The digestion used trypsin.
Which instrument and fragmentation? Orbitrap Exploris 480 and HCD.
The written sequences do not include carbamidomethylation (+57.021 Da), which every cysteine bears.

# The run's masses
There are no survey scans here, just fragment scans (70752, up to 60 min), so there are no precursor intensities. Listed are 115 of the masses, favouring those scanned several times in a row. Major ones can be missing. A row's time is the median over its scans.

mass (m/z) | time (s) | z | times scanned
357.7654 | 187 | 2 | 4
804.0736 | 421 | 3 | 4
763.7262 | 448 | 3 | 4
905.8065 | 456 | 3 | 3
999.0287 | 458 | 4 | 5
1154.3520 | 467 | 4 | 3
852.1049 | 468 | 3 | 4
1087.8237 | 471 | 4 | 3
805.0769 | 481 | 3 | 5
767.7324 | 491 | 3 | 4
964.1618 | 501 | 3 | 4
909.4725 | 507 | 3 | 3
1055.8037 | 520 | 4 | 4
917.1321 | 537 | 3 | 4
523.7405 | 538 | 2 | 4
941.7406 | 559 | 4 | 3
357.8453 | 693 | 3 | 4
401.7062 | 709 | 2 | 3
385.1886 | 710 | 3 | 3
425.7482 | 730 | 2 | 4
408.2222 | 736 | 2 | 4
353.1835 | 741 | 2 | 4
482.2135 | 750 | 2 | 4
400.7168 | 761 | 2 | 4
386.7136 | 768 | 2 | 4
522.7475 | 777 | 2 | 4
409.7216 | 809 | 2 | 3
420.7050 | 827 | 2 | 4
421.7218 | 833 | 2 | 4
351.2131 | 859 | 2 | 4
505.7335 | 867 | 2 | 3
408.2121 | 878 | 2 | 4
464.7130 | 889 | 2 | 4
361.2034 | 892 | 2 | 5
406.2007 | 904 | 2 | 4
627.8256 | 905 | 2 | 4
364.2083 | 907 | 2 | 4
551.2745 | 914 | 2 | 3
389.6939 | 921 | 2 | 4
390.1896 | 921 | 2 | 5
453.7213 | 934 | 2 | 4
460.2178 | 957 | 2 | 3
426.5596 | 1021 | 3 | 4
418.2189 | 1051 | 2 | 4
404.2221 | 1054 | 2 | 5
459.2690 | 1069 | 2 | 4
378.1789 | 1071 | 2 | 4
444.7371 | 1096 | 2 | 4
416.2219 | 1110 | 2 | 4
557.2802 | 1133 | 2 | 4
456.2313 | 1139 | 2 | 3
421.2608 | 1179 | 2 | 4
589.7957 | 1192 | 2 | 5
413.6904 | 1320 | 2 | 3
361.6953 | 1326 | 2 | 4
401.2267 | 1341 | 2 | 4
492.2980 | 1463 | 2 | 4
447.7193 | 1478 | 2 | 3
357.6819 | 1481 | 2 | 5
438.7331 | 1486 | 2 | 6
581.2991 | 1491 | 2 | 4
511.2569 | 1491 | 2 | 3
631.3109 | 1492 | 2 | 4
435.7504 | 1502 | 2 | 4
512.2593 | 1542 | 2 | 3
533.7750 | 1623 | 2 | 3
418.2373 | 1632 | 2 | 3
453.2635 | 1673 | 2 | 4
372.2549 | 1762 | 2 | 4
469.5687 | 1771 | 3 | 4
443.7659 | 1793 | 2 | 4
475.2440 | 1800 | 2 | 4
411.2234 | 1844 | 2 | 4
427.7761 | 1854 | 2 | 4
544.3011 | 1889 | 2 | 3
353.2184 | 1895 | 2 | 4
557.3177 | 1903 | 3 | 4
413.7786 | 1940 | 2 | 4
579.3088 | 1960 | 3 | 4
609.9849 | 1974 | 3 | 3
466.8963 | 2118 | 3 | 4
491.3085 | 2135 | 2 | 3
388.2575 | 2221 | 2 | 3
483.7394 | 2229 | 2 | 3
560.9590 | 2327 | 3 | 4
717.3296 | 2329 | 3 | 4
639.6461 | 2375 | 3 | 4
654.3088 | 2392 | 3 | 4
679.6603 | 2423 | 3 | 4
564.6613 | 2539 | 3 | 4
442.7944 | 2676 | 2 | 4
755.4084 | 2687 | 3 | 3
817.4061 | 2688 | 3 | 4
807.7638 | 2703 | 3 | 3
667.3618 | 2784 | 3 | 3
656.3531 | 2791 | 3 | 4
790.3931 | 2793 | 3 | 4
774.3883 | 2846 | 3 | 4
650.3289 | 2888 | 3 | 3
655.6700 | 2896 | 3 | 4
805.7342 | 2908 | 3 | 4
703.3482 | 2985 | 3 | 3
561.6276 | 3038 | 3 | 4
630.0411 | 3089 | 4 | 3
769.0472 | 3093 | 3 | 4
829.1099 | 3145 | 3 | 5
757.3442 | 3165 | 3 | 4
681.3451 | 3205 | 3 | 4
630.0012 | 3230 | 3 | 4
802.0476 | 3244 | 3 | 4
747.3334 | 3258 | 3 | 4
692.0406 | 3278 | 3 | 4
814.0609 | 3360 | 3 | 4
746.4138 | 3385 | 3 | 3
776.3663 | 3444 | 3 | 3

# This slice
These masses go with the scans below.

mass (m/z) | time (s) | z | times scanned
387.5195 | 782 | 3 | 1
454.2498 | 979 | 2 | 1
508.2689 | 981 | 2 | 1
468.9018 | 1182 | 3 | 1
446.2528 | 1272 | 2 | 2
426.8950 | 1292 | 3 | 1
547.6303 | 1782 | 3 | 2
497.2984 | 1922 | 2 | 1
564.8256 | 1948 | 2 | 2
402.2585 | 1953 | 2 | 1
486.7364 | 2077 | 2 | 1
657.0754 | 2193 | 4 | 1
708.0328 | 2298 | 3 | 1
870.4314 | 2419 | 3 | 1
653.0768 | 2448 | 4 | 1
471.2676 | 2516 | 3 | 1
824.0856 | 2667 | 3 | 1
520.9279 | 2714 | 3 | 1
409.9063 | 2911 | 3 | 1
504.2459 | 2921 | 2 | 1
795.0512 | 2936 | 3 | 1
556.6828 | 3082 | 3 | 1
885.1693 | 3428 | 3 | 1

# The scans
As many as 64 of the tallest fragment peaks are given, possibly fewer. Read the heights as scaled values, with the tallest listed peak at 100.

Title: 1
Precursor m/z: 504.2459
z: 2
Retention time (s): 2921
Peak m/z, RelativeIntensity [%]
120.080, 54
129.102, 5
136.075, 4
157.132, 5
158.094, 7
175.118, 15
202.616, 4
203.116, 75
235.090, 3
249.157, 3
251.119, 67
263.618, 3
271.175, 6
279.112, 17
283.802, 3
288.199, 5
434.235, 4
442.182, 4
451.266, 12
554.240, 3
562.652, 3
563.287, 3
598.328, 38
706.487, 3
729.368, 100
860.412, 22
Assignments: 175.12 (y1), 288.20 (y2), 451.27 (y3), 598.33 (y4), 729.37 (y5), 860.41 (y6), 279.11 (b2), 158.09 (y1-NH3), 271.18 (y2-NH3), 434.24 (y3-NH3), 251.12 (a2), 120.08 (F immonium), 136.08 (Y immonium)
Proposed peptide: FMMFYIR, probability 99%

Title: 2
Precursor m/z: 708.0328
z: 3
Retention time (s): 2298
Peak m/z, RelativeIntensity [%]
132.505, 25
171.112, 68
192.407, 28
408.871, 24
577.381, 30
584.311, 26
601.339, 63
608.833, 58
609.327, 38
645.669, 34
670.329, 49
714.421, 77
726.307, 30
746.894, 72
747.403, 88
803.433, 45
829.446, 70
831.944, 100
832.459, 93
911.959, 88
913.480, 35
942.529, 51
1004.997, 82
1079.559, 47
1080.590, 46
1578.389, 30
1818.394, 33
Assignments: 601.34 (y7), 714.42 (y8), 829.45 (y9), 942.53 (y10), 608.83 (y12²⁺), 746.89 (y14²⁺), 803.43 (y15²⁺), 831.94 (y16²⁺), 911.96 (y17²⁺), 1005.00 (y19²⁺), 670.33 (y19³⁺), 171.11 (b2), 584.31 (y7-NH3)
Proposed peptide: LGECGIYLHHIDLGGGVGVR, probability 99%

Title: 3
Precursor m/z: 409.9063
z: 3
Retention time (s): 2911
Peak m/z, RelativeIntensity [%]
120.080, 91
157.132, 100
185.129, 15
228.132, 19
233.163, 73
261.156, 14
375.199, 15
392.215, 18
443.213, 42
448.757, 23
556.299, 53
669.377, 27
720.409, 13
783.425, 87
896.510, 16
Assignments: 443.21 (y3), 556.30 (y4), 669.38 (y5), 783.43 (y6), 392.22 (y6²⁺), 896.51 (y7), 448.76 (y7²⁺), 185.13 (b2), 157.13 (a2), 228.13 (internal IN), 233.16 (internal LF-CO), 261.16 (internal LF), 375.20 (internal FIN), 120.08 (F immonium)
Proposed peptide: ALFINLLHMR, probability 99%

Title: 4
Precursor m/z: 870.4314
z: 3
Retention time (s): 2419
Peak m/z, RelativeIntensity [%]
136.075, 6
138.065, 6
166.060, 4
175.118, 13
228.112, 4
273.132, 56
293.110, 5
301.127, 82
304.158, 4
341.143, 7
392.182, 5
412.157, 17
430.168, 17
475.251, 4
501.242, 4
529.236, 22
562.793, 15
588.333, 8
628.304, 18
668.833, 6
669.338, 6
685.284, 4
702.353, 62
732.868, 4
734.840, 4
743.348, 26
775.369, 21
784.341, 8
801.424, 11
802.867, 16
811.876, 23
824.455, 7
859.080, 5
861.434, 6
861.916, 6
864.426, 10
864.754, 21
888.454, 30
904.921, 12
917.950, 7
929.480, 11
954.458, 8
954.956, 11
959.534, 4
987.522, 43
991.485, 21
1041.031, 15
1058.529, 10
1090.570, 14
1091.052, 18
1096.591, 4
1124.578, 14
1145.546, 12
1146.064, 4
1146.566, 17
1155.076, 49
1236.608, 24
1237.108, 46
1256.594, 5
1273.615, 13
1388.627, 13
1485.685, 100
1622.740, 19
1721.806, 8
Assignments: 175.12 (y1), 304.16 (y2), 702.35 (y6), 801.42 (y7), 929.48 (y8), 1058.53 (y9), 1145.55 (y10), 1273.62 (y11), 1388.63 (y12), 1485.69 (y13), 743.35 (y13²⁺), 1622.74 (y14), 811.88 (y14²⁺), 1721.81 (y15), 917.95 (y16²⁺), 991.49 (y17²⁺), 1041.03 (y18²⁺), 1155.08 (y20²⁺), 1236.61 (y21²⁺), 301.13 (b2), 430.17 (b3), 529.24 (b4), 628.30 (b5), 775.37 (b6), 888.45 (b7), 987.52 (b8), 1124.58 (b9), 562.79 (b9²⁺), 668.83 (b11²⁺), 732.87 (b12²⁺), 904.92 (b15²⁺), 954.46 (b16²⁺), 1256.59 (y11-NH3), 734.84 (y13-NH3²⁺), 802.87 (y14-H2O²⁺), 1146.06 (y20-H2O²⁺), 1146.57 (y20-NH3²⁺), 412.16 (b3-H2O), 273.13 (a2), 501.24 (a4), 1096.59 (a9), 864.43 (precursor-H2O³⁺), 864.75 (precursor-NH3³⁺), 293.11 (internal YE), 341.14 (internal PDQ), 475.25 (internal EVVF), 136.08 (Y immonium), 669.34 (b11²⁺ M+1), 954.96 (b16²⁺ M+1), 1237.11 (y21²⁺ M+1)
Proposed peptide: HYEVVFIVHPDQSEQVPAMVER, probability 99%

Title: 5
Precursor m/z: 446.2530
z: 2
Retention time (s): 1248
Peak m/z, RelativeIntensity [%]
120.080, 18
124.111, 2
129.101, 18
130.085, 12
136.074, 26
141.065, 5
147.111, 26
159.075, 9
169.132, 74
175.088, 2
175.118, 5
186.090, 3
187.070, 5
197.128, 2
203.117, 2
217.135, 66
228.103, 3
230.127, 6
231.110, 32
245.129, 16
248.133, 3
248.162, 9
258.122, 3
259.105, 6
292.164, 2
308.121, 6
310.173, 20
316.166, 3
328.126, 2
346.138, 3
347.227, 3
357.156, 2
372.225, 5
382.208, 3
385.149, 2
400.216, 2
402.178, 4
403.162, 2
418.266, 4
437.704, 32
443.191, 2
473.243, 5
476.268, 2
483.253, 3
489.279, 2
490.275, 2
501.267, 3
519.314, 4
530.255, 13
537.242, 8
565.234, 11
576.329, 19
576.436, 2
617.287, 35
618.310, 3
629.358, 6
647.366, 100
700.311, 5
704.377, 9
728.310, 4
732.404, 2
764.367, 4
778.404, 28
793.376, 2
Assignments: 147.11 (y1), 418.27 (y4), 519.31 (y5), 576.33 (y6), 647.37 (y7), 778.40 (y8), 245.13 (b2), 316.17 (b3), 129.10 (y1-H2O), 130.09 (y1-NH3), 629.36 (y7-H2O), 217.14 (a2), 141.07 (internal GT-H2O), 159.08 (internal GT)
Proposed peptide: LMAGTGLTK, probability 99%

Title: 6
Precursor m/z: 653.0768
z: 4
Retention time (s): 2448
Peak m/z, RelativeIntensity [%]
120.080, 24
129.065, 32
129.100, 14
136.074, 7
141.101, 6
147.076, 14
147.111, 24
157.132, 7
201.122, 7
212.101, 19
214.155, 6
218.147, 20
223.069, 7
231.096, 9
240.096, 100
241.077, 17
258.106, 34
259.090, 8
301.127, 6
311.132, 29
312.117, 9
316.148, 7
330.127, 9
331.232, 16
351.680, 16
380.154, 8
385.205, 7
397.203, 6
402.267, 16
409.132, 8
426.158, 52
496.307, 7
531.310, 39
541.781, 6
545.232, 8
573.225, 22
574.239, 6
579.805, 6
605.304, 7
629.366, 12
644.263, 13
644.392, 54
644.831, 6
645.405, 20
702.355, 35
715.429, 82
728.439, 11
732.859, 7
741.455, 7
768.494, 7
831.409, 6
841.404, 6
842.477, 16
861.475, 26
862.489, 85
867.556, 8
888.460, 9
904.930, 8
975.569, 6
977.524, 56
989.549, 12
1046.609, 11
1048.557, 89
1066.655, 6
The same neutral mass as scan 4, at another charge and at about the same time. Recurring here: scan 4's b2, b7, b12²⁺, b15²⁺ and y6.
Assignments: 605.30 (y5), 702.36 (y6), 351.68 (y6²⁺), 301.13 (b2), 888.46 (b7), 732.86 (b12²⁺), 904.93 (b15²⁺), 120.08 (F immonium), 136.07 (Y immonium)
Proposed peptide: HYEVVFIVHPDQSEQVPAMVER, probability 90%
Likely co-fragmented peptide: EQADFALEALAK (2+, m/z 653.34): 147.11 (y1), 218.15 (y2), 258.11 (b2), 331.23 (y3), 402.27 (y4), 531.31 (y5), 644.39 (y6), 715.43 (y7), 977.52 (y9), 1048.56 (y10)

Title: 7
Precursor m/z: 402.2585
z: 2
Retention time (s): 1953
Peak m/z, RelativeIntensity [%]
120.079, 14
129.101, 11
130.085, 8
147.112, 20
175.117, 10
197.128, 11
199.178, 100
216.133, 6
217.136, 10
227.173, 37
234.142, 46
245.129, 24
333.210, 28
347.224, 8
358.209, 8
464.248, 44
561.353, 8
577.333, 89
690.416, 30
Assignments: 147.11 (y1), 234.14 (y2), 333.21 (y3), 464.25 (y4), 577.33 (y5), 690.42 (y6), 227.17 (b2), 129.10 (y1-H2O), 130.09 (y1-NH3), 216.13 (y2-H2O), 199.18 (a2), 217.14 (internal IM-CO), 245.13 (internal IM)
Proposed peptide: LLIMVSK, probability 99%

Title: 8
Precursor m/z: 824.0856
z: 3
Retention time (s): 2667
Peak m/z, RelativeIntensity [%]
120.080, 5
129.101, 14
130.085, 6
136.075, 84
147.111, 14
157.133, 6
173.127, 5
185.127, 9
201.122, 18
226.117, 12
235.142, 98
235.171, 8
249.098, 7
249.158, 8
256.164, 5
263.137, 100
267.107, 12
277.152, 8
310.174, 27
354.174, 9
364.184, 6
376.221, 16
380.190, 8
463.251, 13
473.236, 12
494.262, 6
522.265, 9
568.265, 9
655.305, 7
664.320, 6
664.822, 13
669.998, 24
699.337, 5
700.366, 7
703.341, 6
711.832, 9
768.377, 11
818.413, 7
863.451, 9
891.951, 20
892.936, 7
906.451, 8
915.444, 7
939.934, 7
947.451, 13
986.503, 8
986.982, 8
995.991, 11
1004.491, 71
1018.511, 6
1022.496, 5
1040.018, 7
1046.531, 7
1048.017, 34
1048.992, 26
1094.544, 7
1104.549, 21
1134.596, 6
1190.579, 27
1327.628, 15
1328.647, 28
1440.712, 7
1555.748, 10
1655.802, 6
Assignments: 147.11 (y1), 310.17 (y2), 473.24 (y3), 700.37 (y5), 915.44 (y7), 986.50 (y8), 1190.58 (y10), 1327.63 (y11), 664.32 (y11²⁺), 1440.71 (y12), 1555.75 (y13), 891.95 (y16²⁺), 1004.49 (y18²⁺), 1048.02 (y19²⁺), 1104.55 (y20²⁺), 263.14 (b2), 376.22 (b3), 463.25 (b4), 129.10 (y1-H2O), 130.09 (y1-NH3), 655.31 (y11-H2O²⁺), 947.45 (y17-NH3²⁺), 995.99 (y18-NH3²⁺), 235.14 (a2), 818.41 (precursor-NH3³⁺), 173.13 (internal LS-CO), 201.12 (internal LS), 226.12 (internal PQ), 249.16 (internal YL-CO), 277.15 (internal YL), 354.17 (internal PQGA), 364.18 (internal YLS), 568.27 (internal PQGAVD), 120.08 (F immonium), 136.08 (Y immonium)
Proposed peptide: VYLSPQGAVDLHGFATNNLYYK, probability 99%

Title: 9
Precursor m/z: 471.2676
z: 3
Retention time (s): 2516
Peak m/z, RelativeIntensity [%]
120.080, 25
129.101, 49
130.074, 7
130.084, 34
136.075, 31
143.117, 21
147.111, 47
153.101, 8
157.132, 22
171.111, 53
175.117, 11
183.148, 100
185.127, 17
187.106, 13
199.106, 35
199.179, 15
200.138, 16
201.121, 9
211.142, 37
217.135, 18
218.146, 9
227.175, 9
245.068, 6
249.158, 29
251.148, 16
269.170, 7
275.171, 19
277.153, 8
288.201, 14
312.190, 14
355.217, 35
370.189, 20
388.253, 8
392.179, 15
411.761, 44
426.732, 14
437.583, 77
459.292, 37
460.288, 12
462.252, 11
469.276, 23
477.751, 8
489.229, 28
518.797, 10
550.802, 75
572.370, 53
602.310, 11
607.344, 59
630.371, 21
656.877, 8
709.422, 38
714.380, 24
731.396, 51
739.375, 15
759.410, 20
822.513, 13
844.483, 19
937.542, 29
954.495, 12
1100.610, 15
Assignments: 147.11 (y1), 218.15 (y2), 275.17 (y3), 388.25 (y4), 459.29 (y5), 572.37 (y6), 709.42 (y7), 355.22 (y7²⁺), 822.51 (y8), 411.76 (y8²⁺), 937.54 (y9), 469.28 (y9²⁺), 1100.61 (y10), 550.80 (y10²⁺), 607.34 (y11²⁺), 437.58 (y12³⁺), 199.11 (b2), 312.19 (b3), 129.10 (y1-H2O), 130.08 (y1-NH3), 200.14 (y2-H2O), 201.12 (y2-NH3), 171.11 (a2), 157.13 (internal LA-CO), 183.15 (internal PL-CO), 185.13 (internal LA), 211.14 (internal PL), 249.16 (internal LY-CO), 251.15 (internal LH), 277.15 (internal LY), 392.18 (internal LYD), 489.23 (internal PLYD), 602.31 (internal PLYDL), 739.38 (internal PLYDLH), 136.08 (Y immonium)
Proposed peptide: TPLYDLHLALGAK, probability 99%

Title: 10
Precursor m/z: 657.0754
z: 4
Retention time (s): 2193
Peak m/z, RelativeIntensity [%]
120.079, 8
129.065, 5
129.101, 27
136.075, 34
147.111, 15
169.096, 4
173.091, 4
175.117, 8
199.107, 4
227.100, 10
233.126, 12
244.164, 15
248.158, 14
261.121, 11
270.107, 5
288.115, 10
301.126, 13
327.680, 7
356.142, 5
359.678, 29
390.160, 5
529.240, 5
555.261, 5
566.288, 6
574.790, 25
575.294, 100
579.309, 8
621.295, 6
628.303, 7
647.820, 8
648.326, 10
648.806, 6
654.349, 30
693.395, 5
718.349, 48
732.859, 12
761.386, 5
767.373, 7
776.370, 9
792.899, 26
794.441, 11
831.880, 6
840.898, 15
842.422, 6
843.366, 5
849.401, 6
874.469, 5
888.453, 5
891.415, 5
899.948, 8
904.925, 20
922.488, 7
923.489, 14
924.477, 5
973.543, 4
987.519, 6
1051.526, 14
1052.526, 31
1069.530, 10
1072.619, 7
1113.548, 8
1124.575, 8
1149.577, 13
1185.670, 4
Relative to scan 6, the neutral mass is about 15.99 Da heavier. Recurring here: scan 6's b2, b7, b12²⁺ and b15²⁺. Moved by the same mass, divided by the ion's charge: that scan's y5 to 621.30, y6 to 718.35, y6²⁺ to 359.68.
Assignments: 175.12 (y1), 621.30 (y5), 718.35 (y6), 359.68 (y6²⁺), 301.13 (b2), 529.24 (b4), 628.30 (b5), 888.45 (b7), 987.52 (b8), 1124.58 (b9), 732.86 (b12²⁺), 776.37 (b13²⁺), 840.90 (b14²⁺), 904.93 (b15²⁺), 654.35 (y6-CH4SO), 327.68 (y6-CH4SO²⁺), 767.37 (b13-H2O²⁺), 120.08 (F immonium), 136.08 (Y immonium)
Proposed peptide: HYEVVFIVHPDQSEQVPAM(+15.99)VER, probability 99%
Likely co-fragmented peptide: YPEETLSLMTK (2+, m/z 656.32): 147.11 (y1), 248.16 (y2), 261.12 (b2), 390.16 (b3), 579.31 (y5), 922.49 (y8), 1051.53 (y9)

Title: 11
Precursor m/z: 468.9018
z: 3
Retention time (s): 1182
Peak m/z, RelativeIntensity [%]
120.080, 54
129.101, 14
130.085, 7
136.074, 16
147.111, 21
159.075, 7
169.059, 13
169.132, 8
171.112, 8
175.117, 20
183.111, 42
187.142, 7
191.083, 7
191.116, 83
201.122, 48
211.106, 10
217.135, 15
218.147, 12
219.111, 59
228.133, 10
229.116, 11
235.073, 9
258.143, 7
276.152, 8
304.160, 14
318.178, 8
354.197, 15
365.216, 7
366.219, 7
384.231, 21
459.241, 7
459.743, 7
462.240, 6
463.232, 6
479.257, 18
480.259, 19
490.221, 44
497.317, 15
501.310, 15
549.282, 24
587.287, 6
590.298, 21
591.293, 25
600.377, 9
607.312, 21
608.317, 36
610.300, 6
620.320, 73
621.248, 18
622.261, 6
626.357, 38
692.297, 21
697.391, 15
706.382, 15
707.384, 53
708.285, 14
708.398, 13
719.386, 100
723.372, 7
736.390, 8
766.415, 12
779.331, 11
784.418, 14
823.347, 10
Assignments: 175.12 (y1), 304.16 (y2), 490.22 (y4), 621.25 (y5), 708.29 (y6), 779.33 (y7), 384.23 (b3), 497.32 (b4), 626.36 (b5), 697.39 (b6), 784.42 (b7), 366.22 (b3-H2O), 766.42 (b7-H2O), 463.23 (precursor-NH3³⁺)
Proposed peptide: RQVLEASMGEER, probability 99%

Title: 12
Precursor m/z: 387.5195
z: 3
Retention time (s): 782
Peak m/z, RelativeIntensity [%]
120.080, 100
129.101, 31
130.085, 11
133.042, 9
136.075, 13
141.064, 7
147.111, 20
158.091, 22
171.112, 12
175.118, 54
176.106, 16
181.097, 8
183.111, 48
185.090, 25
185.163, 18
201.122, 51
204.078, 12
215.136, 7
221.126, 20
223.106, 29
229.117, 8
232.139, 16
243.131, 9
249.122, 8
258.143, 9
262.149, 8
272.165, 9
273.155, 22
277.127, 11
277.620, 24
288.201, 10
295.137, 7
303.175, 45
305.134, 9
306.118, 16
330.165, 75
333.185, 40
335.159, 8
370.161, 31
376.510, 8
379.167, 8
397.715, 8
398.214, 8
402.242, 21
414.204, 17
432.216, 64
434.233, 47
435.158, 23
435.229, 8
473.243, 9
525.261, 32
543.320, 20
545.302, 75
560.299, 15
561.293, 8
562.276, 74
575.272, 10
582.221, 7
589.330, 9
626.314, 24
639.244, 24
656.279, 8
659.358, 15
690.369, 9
Assignments: 175.12 (y1), 232.14 (y2), 333.19 (y3), 434.23 (y4), 656.28 (b6), 305.13 (b3-H2O), 306.12 (b3-NH3), 435.16 (b4-NH3), 582.22 (b5-NH3), 639.24 (b6-NH3), 158.09 (a2), 120.08 (F immonium)
Proposed peptide: QGHEFGATTGR, probability 99%

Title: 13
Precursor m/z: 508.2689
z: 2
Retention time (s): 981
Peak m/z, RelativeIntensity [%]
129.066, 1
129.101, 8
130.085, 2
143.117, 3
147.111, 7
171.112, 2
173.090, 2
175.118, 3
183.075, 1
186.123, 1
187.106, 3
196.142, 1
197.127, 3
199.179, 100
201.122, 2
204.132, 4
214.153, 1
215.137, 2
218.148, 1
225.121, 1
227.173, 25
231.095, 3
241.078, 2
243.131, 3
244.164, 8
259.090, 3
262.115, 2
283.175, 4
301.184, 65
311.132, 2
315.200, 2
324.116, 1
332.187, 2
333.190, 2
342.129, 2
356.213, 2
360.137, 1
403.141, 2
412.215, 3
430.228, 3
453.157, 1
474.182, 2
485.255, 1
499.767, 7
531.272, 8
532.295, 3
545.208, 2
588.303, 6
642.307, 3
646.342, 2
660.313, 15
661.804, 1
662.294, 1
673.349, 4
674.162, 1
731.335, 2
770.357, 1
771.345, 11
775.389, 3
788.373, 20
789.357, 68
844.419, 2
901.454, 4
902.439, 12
Assignments: 147.11 (y1), 204.13 (y2), 301.18 (y3), 430.23 (y4), 531.27 (y5), 660.31 (y6), 789.36 (y7), 902.44 (y8), 227.17 (b2), 356.21 (b3), 485.26 (b4), 129.10 (y1-H2O), 130.09 (y1-NH3), 186.12 (y2-H2O), 187.11 (y2-NH3), 283.18 (y3-H2O), 412.22 (y4-H2O), 642.31 (y6-H2O), 771.35 (y7-H2O), 199.18 (a2), 215.14 (internal IE-CO), 225.12 (internal IE-H2O), 231.10 (internal ET), 241.08 (internal EE-H2O), 243.13 (internal IE), 259.09 (internal EE), 342.13 (internal EET-H2O), 360.14 (internal EET)
Proposed peptide: LIEETEPGK, probability 99%

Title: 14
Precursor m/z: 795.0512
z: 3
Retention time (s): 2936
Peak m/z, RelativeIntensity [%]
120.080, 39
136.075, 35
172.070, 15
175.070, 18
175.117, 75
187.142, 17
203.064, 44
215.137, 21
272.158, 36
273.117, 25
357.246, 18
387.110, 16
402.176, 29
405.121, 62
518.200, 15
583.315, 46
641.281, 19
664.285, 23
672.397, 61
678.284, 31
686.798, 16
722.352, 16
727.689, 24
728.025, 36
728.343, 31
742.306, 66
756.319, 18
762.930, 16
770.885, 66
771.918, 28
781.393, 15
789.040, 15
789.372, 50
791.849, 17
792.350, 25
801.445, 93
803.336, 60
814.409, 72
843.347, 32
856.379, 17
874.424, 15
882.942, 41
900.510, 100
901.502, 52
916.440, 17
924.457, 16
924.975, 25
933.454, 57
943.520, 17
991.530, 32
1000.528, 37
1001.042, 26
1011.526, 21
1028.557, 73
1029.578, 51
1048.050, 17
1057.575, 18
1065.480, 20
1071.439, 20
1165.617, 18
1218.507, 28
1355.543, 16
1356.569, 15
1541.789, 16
Assignments: 175.12 (y1), 672.40 (y6), 801.45 (y7), 900.51 (y8), 1028.56 (y9), 1165.62 (y10), 583.32 (y10²⁺), 770.89 (y13²⁺), 814.41 (y14²⁺), 882.94 (y15²⁺), 933.45 (y16²⁺), 727.69 (y19³⁺), 203.06 (b2), 405.12 (b4), 518.20 (b5), 756.32 (b7), 843.35 (b8), 1071.44 (b10), 1218.51 (b11), 1355.54 (b12), 678.28 (b12²⁺), 742.31 (b13²⁺), 791.85 (b14²⁺), 856.38 (b15²⁺), 273.12 (y2-NH3), 1011.53 (y9-NH3), 874.42 (y15-NH3²⁺), 924.46 (y16-H2O²⁺), 924.98 (y16-NH3²⁺), 387.11 (b4-H2O), 175.07 (a2), 789.04 (precursor-H2O³⁺), 789.37 (precursor-NH3³⁺), 187.14 (internal IT-CO), 215.14 (internal IT), 641.28 (internal PMFHQ), 120.08 (F immonium), 728.03 (y19³⁺ M+1), 792.35 (b14²⁺ M+1)
Proposed peptide: SDSDITHSPMFHQVEGLLVDR, probability 99%

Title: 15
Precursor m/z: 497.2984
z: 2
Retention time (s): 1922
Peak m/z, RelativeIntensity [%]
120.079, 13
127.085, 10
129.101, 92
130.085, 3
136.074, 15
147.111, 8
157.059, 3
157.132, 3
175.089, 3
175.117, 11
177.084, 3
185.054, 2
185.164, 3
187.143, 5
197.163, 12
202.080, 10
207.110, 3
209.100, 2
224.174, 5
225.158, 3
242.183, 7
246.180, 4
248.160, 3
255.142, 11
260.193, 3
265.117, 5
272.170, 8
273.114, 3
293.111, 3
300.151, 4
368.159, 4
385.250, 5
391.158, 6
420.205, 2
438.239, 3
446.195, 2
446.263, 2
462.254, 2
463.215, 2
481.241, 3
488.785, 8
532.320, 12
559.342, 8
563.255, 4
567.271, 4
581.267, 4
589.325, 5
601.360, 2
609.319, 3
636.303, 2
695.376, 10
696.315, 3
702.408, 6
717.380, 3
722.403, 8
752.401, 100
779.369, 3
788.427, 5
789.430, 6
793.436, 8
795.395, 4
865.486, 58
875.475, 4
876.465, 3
Assignments: 175.12 (y1), 272.17 (y2), 385.25 (y3), 532.32 (y4), 695.38 (y5), 752.40 (y6), 865.49 (y7), 242.18 (b2), 255.14 (y2-NH3), 224.17 (b2-H2O), 225.16 (b2-NH3), 488.79 (precursor-NH3²⁺), 368.16 (internal GYF), 481.24 (internal LGYF), 120.08 (F immonium), 136.07 (Y immonium)
Proposed peptide: KLGYFLPR, probability 99%

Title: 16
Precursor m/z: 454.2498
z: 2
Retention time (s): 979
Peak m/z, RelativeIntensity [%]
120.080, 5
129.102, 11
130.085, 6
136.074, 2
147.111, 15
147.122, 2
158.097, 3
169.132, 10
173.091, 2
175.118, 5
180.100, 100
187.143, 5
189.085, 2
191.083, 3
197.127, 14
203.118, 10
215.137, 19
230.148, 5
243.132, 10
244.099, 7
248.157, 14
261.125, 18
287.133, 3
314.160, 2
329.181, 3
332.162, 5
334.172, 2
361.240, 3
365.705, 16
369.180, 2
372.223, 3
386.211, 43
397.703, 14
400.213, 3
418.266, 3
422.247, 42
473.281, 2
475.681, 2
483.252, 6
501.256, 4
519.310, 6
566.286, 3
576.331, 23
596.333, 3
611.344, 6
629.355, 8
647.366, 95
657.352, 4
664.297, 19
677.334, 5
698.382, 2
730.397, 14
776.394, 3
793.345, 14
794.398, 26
Compared with scan 5, this peptide measures about 15.99 Da heavier. Shared peaks include that scan's y1, y4, y5, y6 and y7. Shifted by that mass: that scan's b2 to 261.13, b3 to 332.16, y8 to 794.40.
Assignments: 147.11 (y1), 248.16 (y2), 361.24 (y3), 418.27 (y4), 519.31 (y5), 576.33 (y6), 647.37 (y7), 794.40 (y8), 397.70 (y8²⁺), 261.13 (b2), 332.16 (b3), 129.10 (y1-H2O), 130.09 (y1-NH3), 230.15 (y2-H2O), 629.36 (y7-H2O), 776.39 (y8-H2O), 365.71 (y8-CH4SO²⁺), 197.13 (b2-CH4SO), 483.25 (b6-CH4SO), 596.33 (b7-CH4SO), 422.25 (precursor-CH4SO²⁺), 287.13 (internal AGTG), 329.18 (internal GTGL)
Proposed peptide: LM(+15.99)AGTGLTK, probability 99%

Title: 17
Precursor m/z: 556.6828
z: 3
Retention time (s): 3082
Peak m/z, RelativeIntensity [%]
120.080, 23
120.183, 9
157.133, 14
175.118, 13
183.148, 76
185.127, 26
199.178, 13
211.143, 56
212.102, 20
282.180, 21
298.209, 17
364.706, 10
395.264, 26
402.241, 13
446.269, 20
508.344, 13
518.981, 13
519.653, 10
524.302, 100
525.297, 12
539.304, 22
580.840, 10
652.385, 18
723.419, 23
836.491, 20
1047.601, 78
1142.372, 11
Assignments: 175.12 (y1), 402.24 (y3), 539.30 (y4), 652.39 (y5), 723.42 (y6), 836.49 (y7), 1047.60 (y9), 524.30 (y9²⁺), 580.84 (y10²⁺), 518.98 (y14³⁺), 211.14 (b2), 395.26 (b4), 508.34 (b5), 183.15 (a2), 157.13 (internal IA-CO), 185.13 (internal IA), 212.10 (internal PN), 282.18 (internal PIA), 298.21 (internal IAI)
Proposed peptide: LPIAIIPNLAIHLNR, probability 99%

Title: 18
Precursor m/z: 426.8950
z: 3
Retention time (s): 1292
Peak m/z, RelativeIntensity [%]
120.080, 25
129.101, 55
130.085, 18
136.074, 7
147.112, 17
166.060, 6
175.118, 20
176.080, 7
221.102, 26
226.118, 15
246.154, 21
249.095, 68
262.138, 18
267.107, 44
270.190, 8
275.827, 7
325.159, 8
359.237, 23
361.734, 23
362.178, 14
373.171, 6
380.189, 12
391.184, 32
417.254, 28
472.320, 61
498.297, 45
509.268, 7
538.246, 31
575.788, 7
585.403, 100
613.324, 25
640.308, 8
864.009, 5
Assignments: 147.11 (y1), 262.14 (y2), 538.25 (y4), 270.19 (b2), 498.30 (b4), 613.32 (b5), 509.27 (b8²⁺), 129.10 (y1-H2O), 130.09 (y1-NH3), 373.17 (y3-H2O), 325.16 (y5-NH3²⁺), 120.08 (F immonium)
Proposed peptide: RLLDDKFEDK, probability 99%
Likely co-fragmented peptide: EHLLLAR (2+, m/z 426.26): 175.12 (y1), 246.15 (y2), 267.11 (b2), 359.24 (y3), 380.19 (b3), 472.32 (y4), 585.40 (y5)

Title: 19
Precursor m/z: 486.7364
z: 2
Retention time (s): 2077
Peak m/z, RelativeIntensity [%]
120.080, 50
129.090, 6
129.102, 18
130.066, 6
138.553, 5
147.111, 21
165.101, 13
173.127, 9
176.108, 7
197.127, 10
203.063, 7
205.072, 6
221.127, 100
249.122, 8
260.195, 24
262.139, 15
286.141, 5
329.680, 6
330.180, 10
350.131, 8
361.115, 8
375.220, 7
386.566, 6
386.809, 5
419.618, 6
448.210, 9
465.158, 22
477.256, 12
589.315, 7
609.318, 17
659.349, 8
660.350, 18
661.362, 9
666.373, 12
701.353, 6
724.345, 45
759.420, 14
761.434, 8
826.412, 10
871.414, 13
Assignments: 147.11 (y1), 260.20 (y2), 375.22 (y3), 609.32 (y5), 724.35 (y6), 871.41 (y7), 249.12 (b2), 129.10 (y1-H2O), 221.13 (a2), 203.06 (internal DS), 350.13 (internal FDS), 465.16 (internal DSFD), 120.08 (F immonium)
Proposed peptide: TFDSFDIK, probability 99%

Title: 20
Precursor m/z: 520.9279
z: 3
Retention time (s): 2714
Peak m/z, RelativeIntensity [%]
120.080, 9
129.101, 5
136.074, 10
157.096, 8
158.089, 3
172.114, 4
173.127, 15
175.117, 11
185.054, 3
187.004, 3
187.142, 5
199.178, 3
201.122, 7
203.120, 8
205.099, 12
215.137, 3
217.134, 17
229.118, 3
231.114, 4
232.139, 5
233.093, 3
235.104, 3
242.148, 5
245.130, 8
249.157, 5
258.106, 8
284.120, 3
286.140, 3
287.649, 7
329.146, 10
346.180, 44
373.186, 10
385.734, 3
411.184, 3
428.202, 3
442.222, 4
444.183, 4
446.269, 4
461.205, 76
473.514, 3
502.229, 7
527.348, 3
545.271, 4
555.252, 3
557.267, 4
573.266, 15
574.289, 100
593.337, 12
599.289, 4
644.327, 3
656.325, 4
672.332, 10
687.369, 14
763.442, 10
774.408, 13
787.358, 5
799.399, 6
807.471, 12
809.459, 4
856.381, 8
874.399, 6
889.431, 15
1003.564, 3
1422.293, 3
Assignments: 175.12 (y1), 232.14 (y2), 346.18 (y3), 461.21 (y4), 574.29 (y5), 287.65 (y5²⁺), 687.37 (y6), 774.41 (y7), 889.43 (y8), 245.13 (b2), 373.19 (b3), 502.23 (b4), 573.27 (b5), 672.33 (b6), 787.36 (b7), 874.40 (b8), 158.09 (y1-NH3), 444.18 (y4-NH3), 557.27 (y5-NH3), 555.25 (b5-H2O), 856.38 (b8-H2O), 217.13 (a2), 545.27 (a5), 173.13 (internal SL-CO), 201.12 (internal SL), 229.12 (internal LD), 242.15 (internal LQ), 258.11 (internal QE), 286.14 (internal AVD)
Proposed peptide: MLQEAVDSLLDNGR, probability 99%

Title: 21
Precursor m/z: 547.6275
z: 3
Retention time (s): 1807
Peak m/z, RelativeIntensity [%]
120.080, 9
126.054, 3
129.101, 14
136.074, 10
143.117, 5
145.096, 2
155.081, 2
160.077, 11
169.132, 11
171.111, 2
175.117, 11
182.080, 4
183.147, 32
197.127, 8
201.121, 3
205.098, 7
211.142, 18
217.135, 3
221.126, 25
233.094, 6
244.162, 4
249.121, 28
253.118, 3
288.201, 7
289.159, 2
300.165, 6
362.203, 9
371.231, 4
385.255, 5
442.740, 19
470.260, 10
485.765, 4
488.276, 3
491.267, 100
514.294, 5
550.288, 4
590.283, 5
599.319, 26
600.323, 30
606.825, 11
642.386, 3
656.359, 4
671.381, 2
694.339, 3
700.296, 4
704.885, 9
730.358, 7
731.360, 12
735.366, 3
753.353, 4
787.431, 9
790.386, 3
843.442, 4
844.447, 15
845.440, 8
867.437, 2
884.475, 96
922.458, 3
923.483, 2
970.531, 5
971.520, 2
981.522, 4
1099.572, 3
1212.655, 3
Assignments: 175.12 (y1), 288.20 (y2), 385.26 (y3), 514.29 (y4), 642.39 (y5), 371.23 (y6²⁺), 970.53 (y9), 485.77 (y9²⁺), 1099.57 (y10), 550.29 (y10²⁺), 1212.66 (y11), 606.83 (y11²⁺), 656.36 (y12²⁺), 704.89 (y13²⁺), 470.26 (y13³⁺), 233.09 (b2), 205.10 (a2)
Proposed peptide: MTPVIEGGDVKEPLR, probability 90%

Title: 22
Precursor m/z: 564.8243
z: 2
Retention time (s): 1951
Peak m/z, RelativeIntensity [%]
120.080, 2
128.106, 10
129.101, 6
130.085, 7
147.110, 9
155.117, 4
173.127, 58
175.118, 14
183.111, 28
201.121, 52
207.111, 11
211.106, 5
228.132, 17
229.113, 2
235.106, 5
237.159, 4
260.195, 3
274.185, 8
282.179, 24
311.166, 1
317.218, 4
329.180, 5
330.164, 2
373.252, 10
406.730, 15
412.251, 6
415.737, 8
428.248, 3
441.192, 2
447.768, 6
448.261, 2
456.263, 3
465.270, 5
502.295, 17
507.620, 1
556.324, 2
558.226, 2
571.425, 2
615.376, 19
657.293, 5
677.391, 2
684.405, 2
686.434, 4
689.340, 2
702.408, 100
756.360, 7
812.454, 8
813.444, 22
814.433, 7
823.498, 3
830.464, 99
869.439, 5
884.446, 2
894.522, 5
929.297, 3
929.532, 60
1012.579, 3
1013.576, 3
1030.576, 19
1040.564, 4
Assignments: 147.11 (y1), 260.20 (y2), 686.43 (y6), 823.50 (y7), 412.25 (y7²⁺), 894.52 (y8), 447.77 (y8²⁺), 235.11 (b2), 558.23 (b5), 657.29 (b6), 756.36 (b7), 869.44 (b8), 129.10 (y1-H2O), 130.09 (y1-NH3), 207.11 (a2), 120.08 (F immonium)
Proposed peptide: SFAHDVVLLK, probability 90%

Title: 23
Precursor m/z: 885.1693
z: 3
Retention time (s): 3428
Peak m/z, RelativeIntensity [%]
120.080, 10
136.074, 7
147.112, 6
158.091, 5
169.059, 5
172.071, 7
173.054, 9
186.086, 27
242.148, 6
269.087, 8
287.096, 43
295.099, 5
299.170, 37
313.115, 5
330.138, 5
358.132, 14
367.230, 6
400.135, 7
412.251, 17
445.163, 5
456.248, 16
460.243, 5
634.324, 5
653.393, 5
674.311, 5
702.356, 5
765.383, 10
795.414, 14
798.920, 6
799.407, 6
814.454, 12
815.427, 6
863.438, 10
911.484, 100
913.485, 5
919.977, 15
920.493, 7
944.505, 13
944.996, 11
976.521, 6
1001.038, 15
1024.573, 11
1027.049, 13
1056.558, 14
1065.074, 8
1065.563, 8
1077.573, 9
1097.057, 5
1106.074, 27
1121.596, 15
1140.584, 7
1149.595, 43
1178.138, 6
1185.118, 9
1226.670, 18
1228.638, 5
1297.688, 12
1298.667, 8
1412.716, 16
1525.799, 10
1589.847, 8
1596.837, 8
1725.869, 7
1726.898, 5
Assignments: 147.11 (y1), 1226.67 (y11), 1589.85 (y14), 795.41 (y14²⁺), 944.51 (y17²⁺), 1001.04 (y18²⁺), 1065.07 (y19²⁺), 1121.60 (y20²⁺), 1178.14 (y21²⁺), 186.09 (b2), 299.17 (b3), 412.25 (b4), 653.39 (b6), 920.49 (b17²⁺), 1056.56 (y19-NH3²⁺), 169.06 (b2-NH3), 911.48 (b17-H2O²⁺), 158.09 (a2), 242.15 (internal IQ)
Proposed peptide: ANLLIQLANLPEHPESVPINMLVK, probability 90%

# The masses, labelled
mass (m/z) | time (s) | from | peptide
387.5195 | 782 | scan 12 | QGHEFGATTGR
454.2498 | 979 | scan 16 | LM(+15.99)AGTGLTK
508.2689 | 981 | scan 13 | LIEETEPGK
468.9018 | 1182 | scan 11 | RQVLEASMGEER
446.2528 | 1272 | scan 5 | LMAGTGLTK
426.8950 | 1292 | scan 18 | RLLDDKFEDK
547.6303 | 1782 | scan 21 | MTPVIEGGDVKEPLR
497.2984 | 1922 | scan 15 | KLGYFLPR
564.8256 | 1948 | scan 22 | SFAHDVVLLK
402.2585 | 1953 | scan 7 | LLIMVSK
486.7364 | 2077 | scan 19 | TFDSFDIK
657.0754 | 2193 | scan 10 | HYEVVFIVHPDQSEQVPAM(+15.99)VER
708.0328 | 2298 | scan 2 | LGECGIYLHHIDLGGGVGVR
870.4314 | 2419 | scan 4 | HYEVVFIVHPDQSEQVPAMVER
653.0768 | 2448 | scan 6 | HYEVVFIVHPDQSEQVPAMVER
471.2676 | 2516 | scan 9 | TPLYDLHLALGAK
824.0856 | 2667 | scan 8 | VYLSPQGAVDLHGFATNNLYYK
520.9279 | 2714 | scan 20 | MLQEAVDSLLDNGR
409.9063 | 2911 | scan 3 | ALFINLLHMR
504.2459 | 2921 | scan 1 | FMMFYIR
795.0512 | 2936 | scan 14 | SDSDITHSPMFHQVEGLLVDR
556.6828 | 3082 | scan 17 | LPIAIIPNLAIHLNR
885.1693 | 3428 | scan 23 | ANLLIQLANLPEHPESVPINMLVK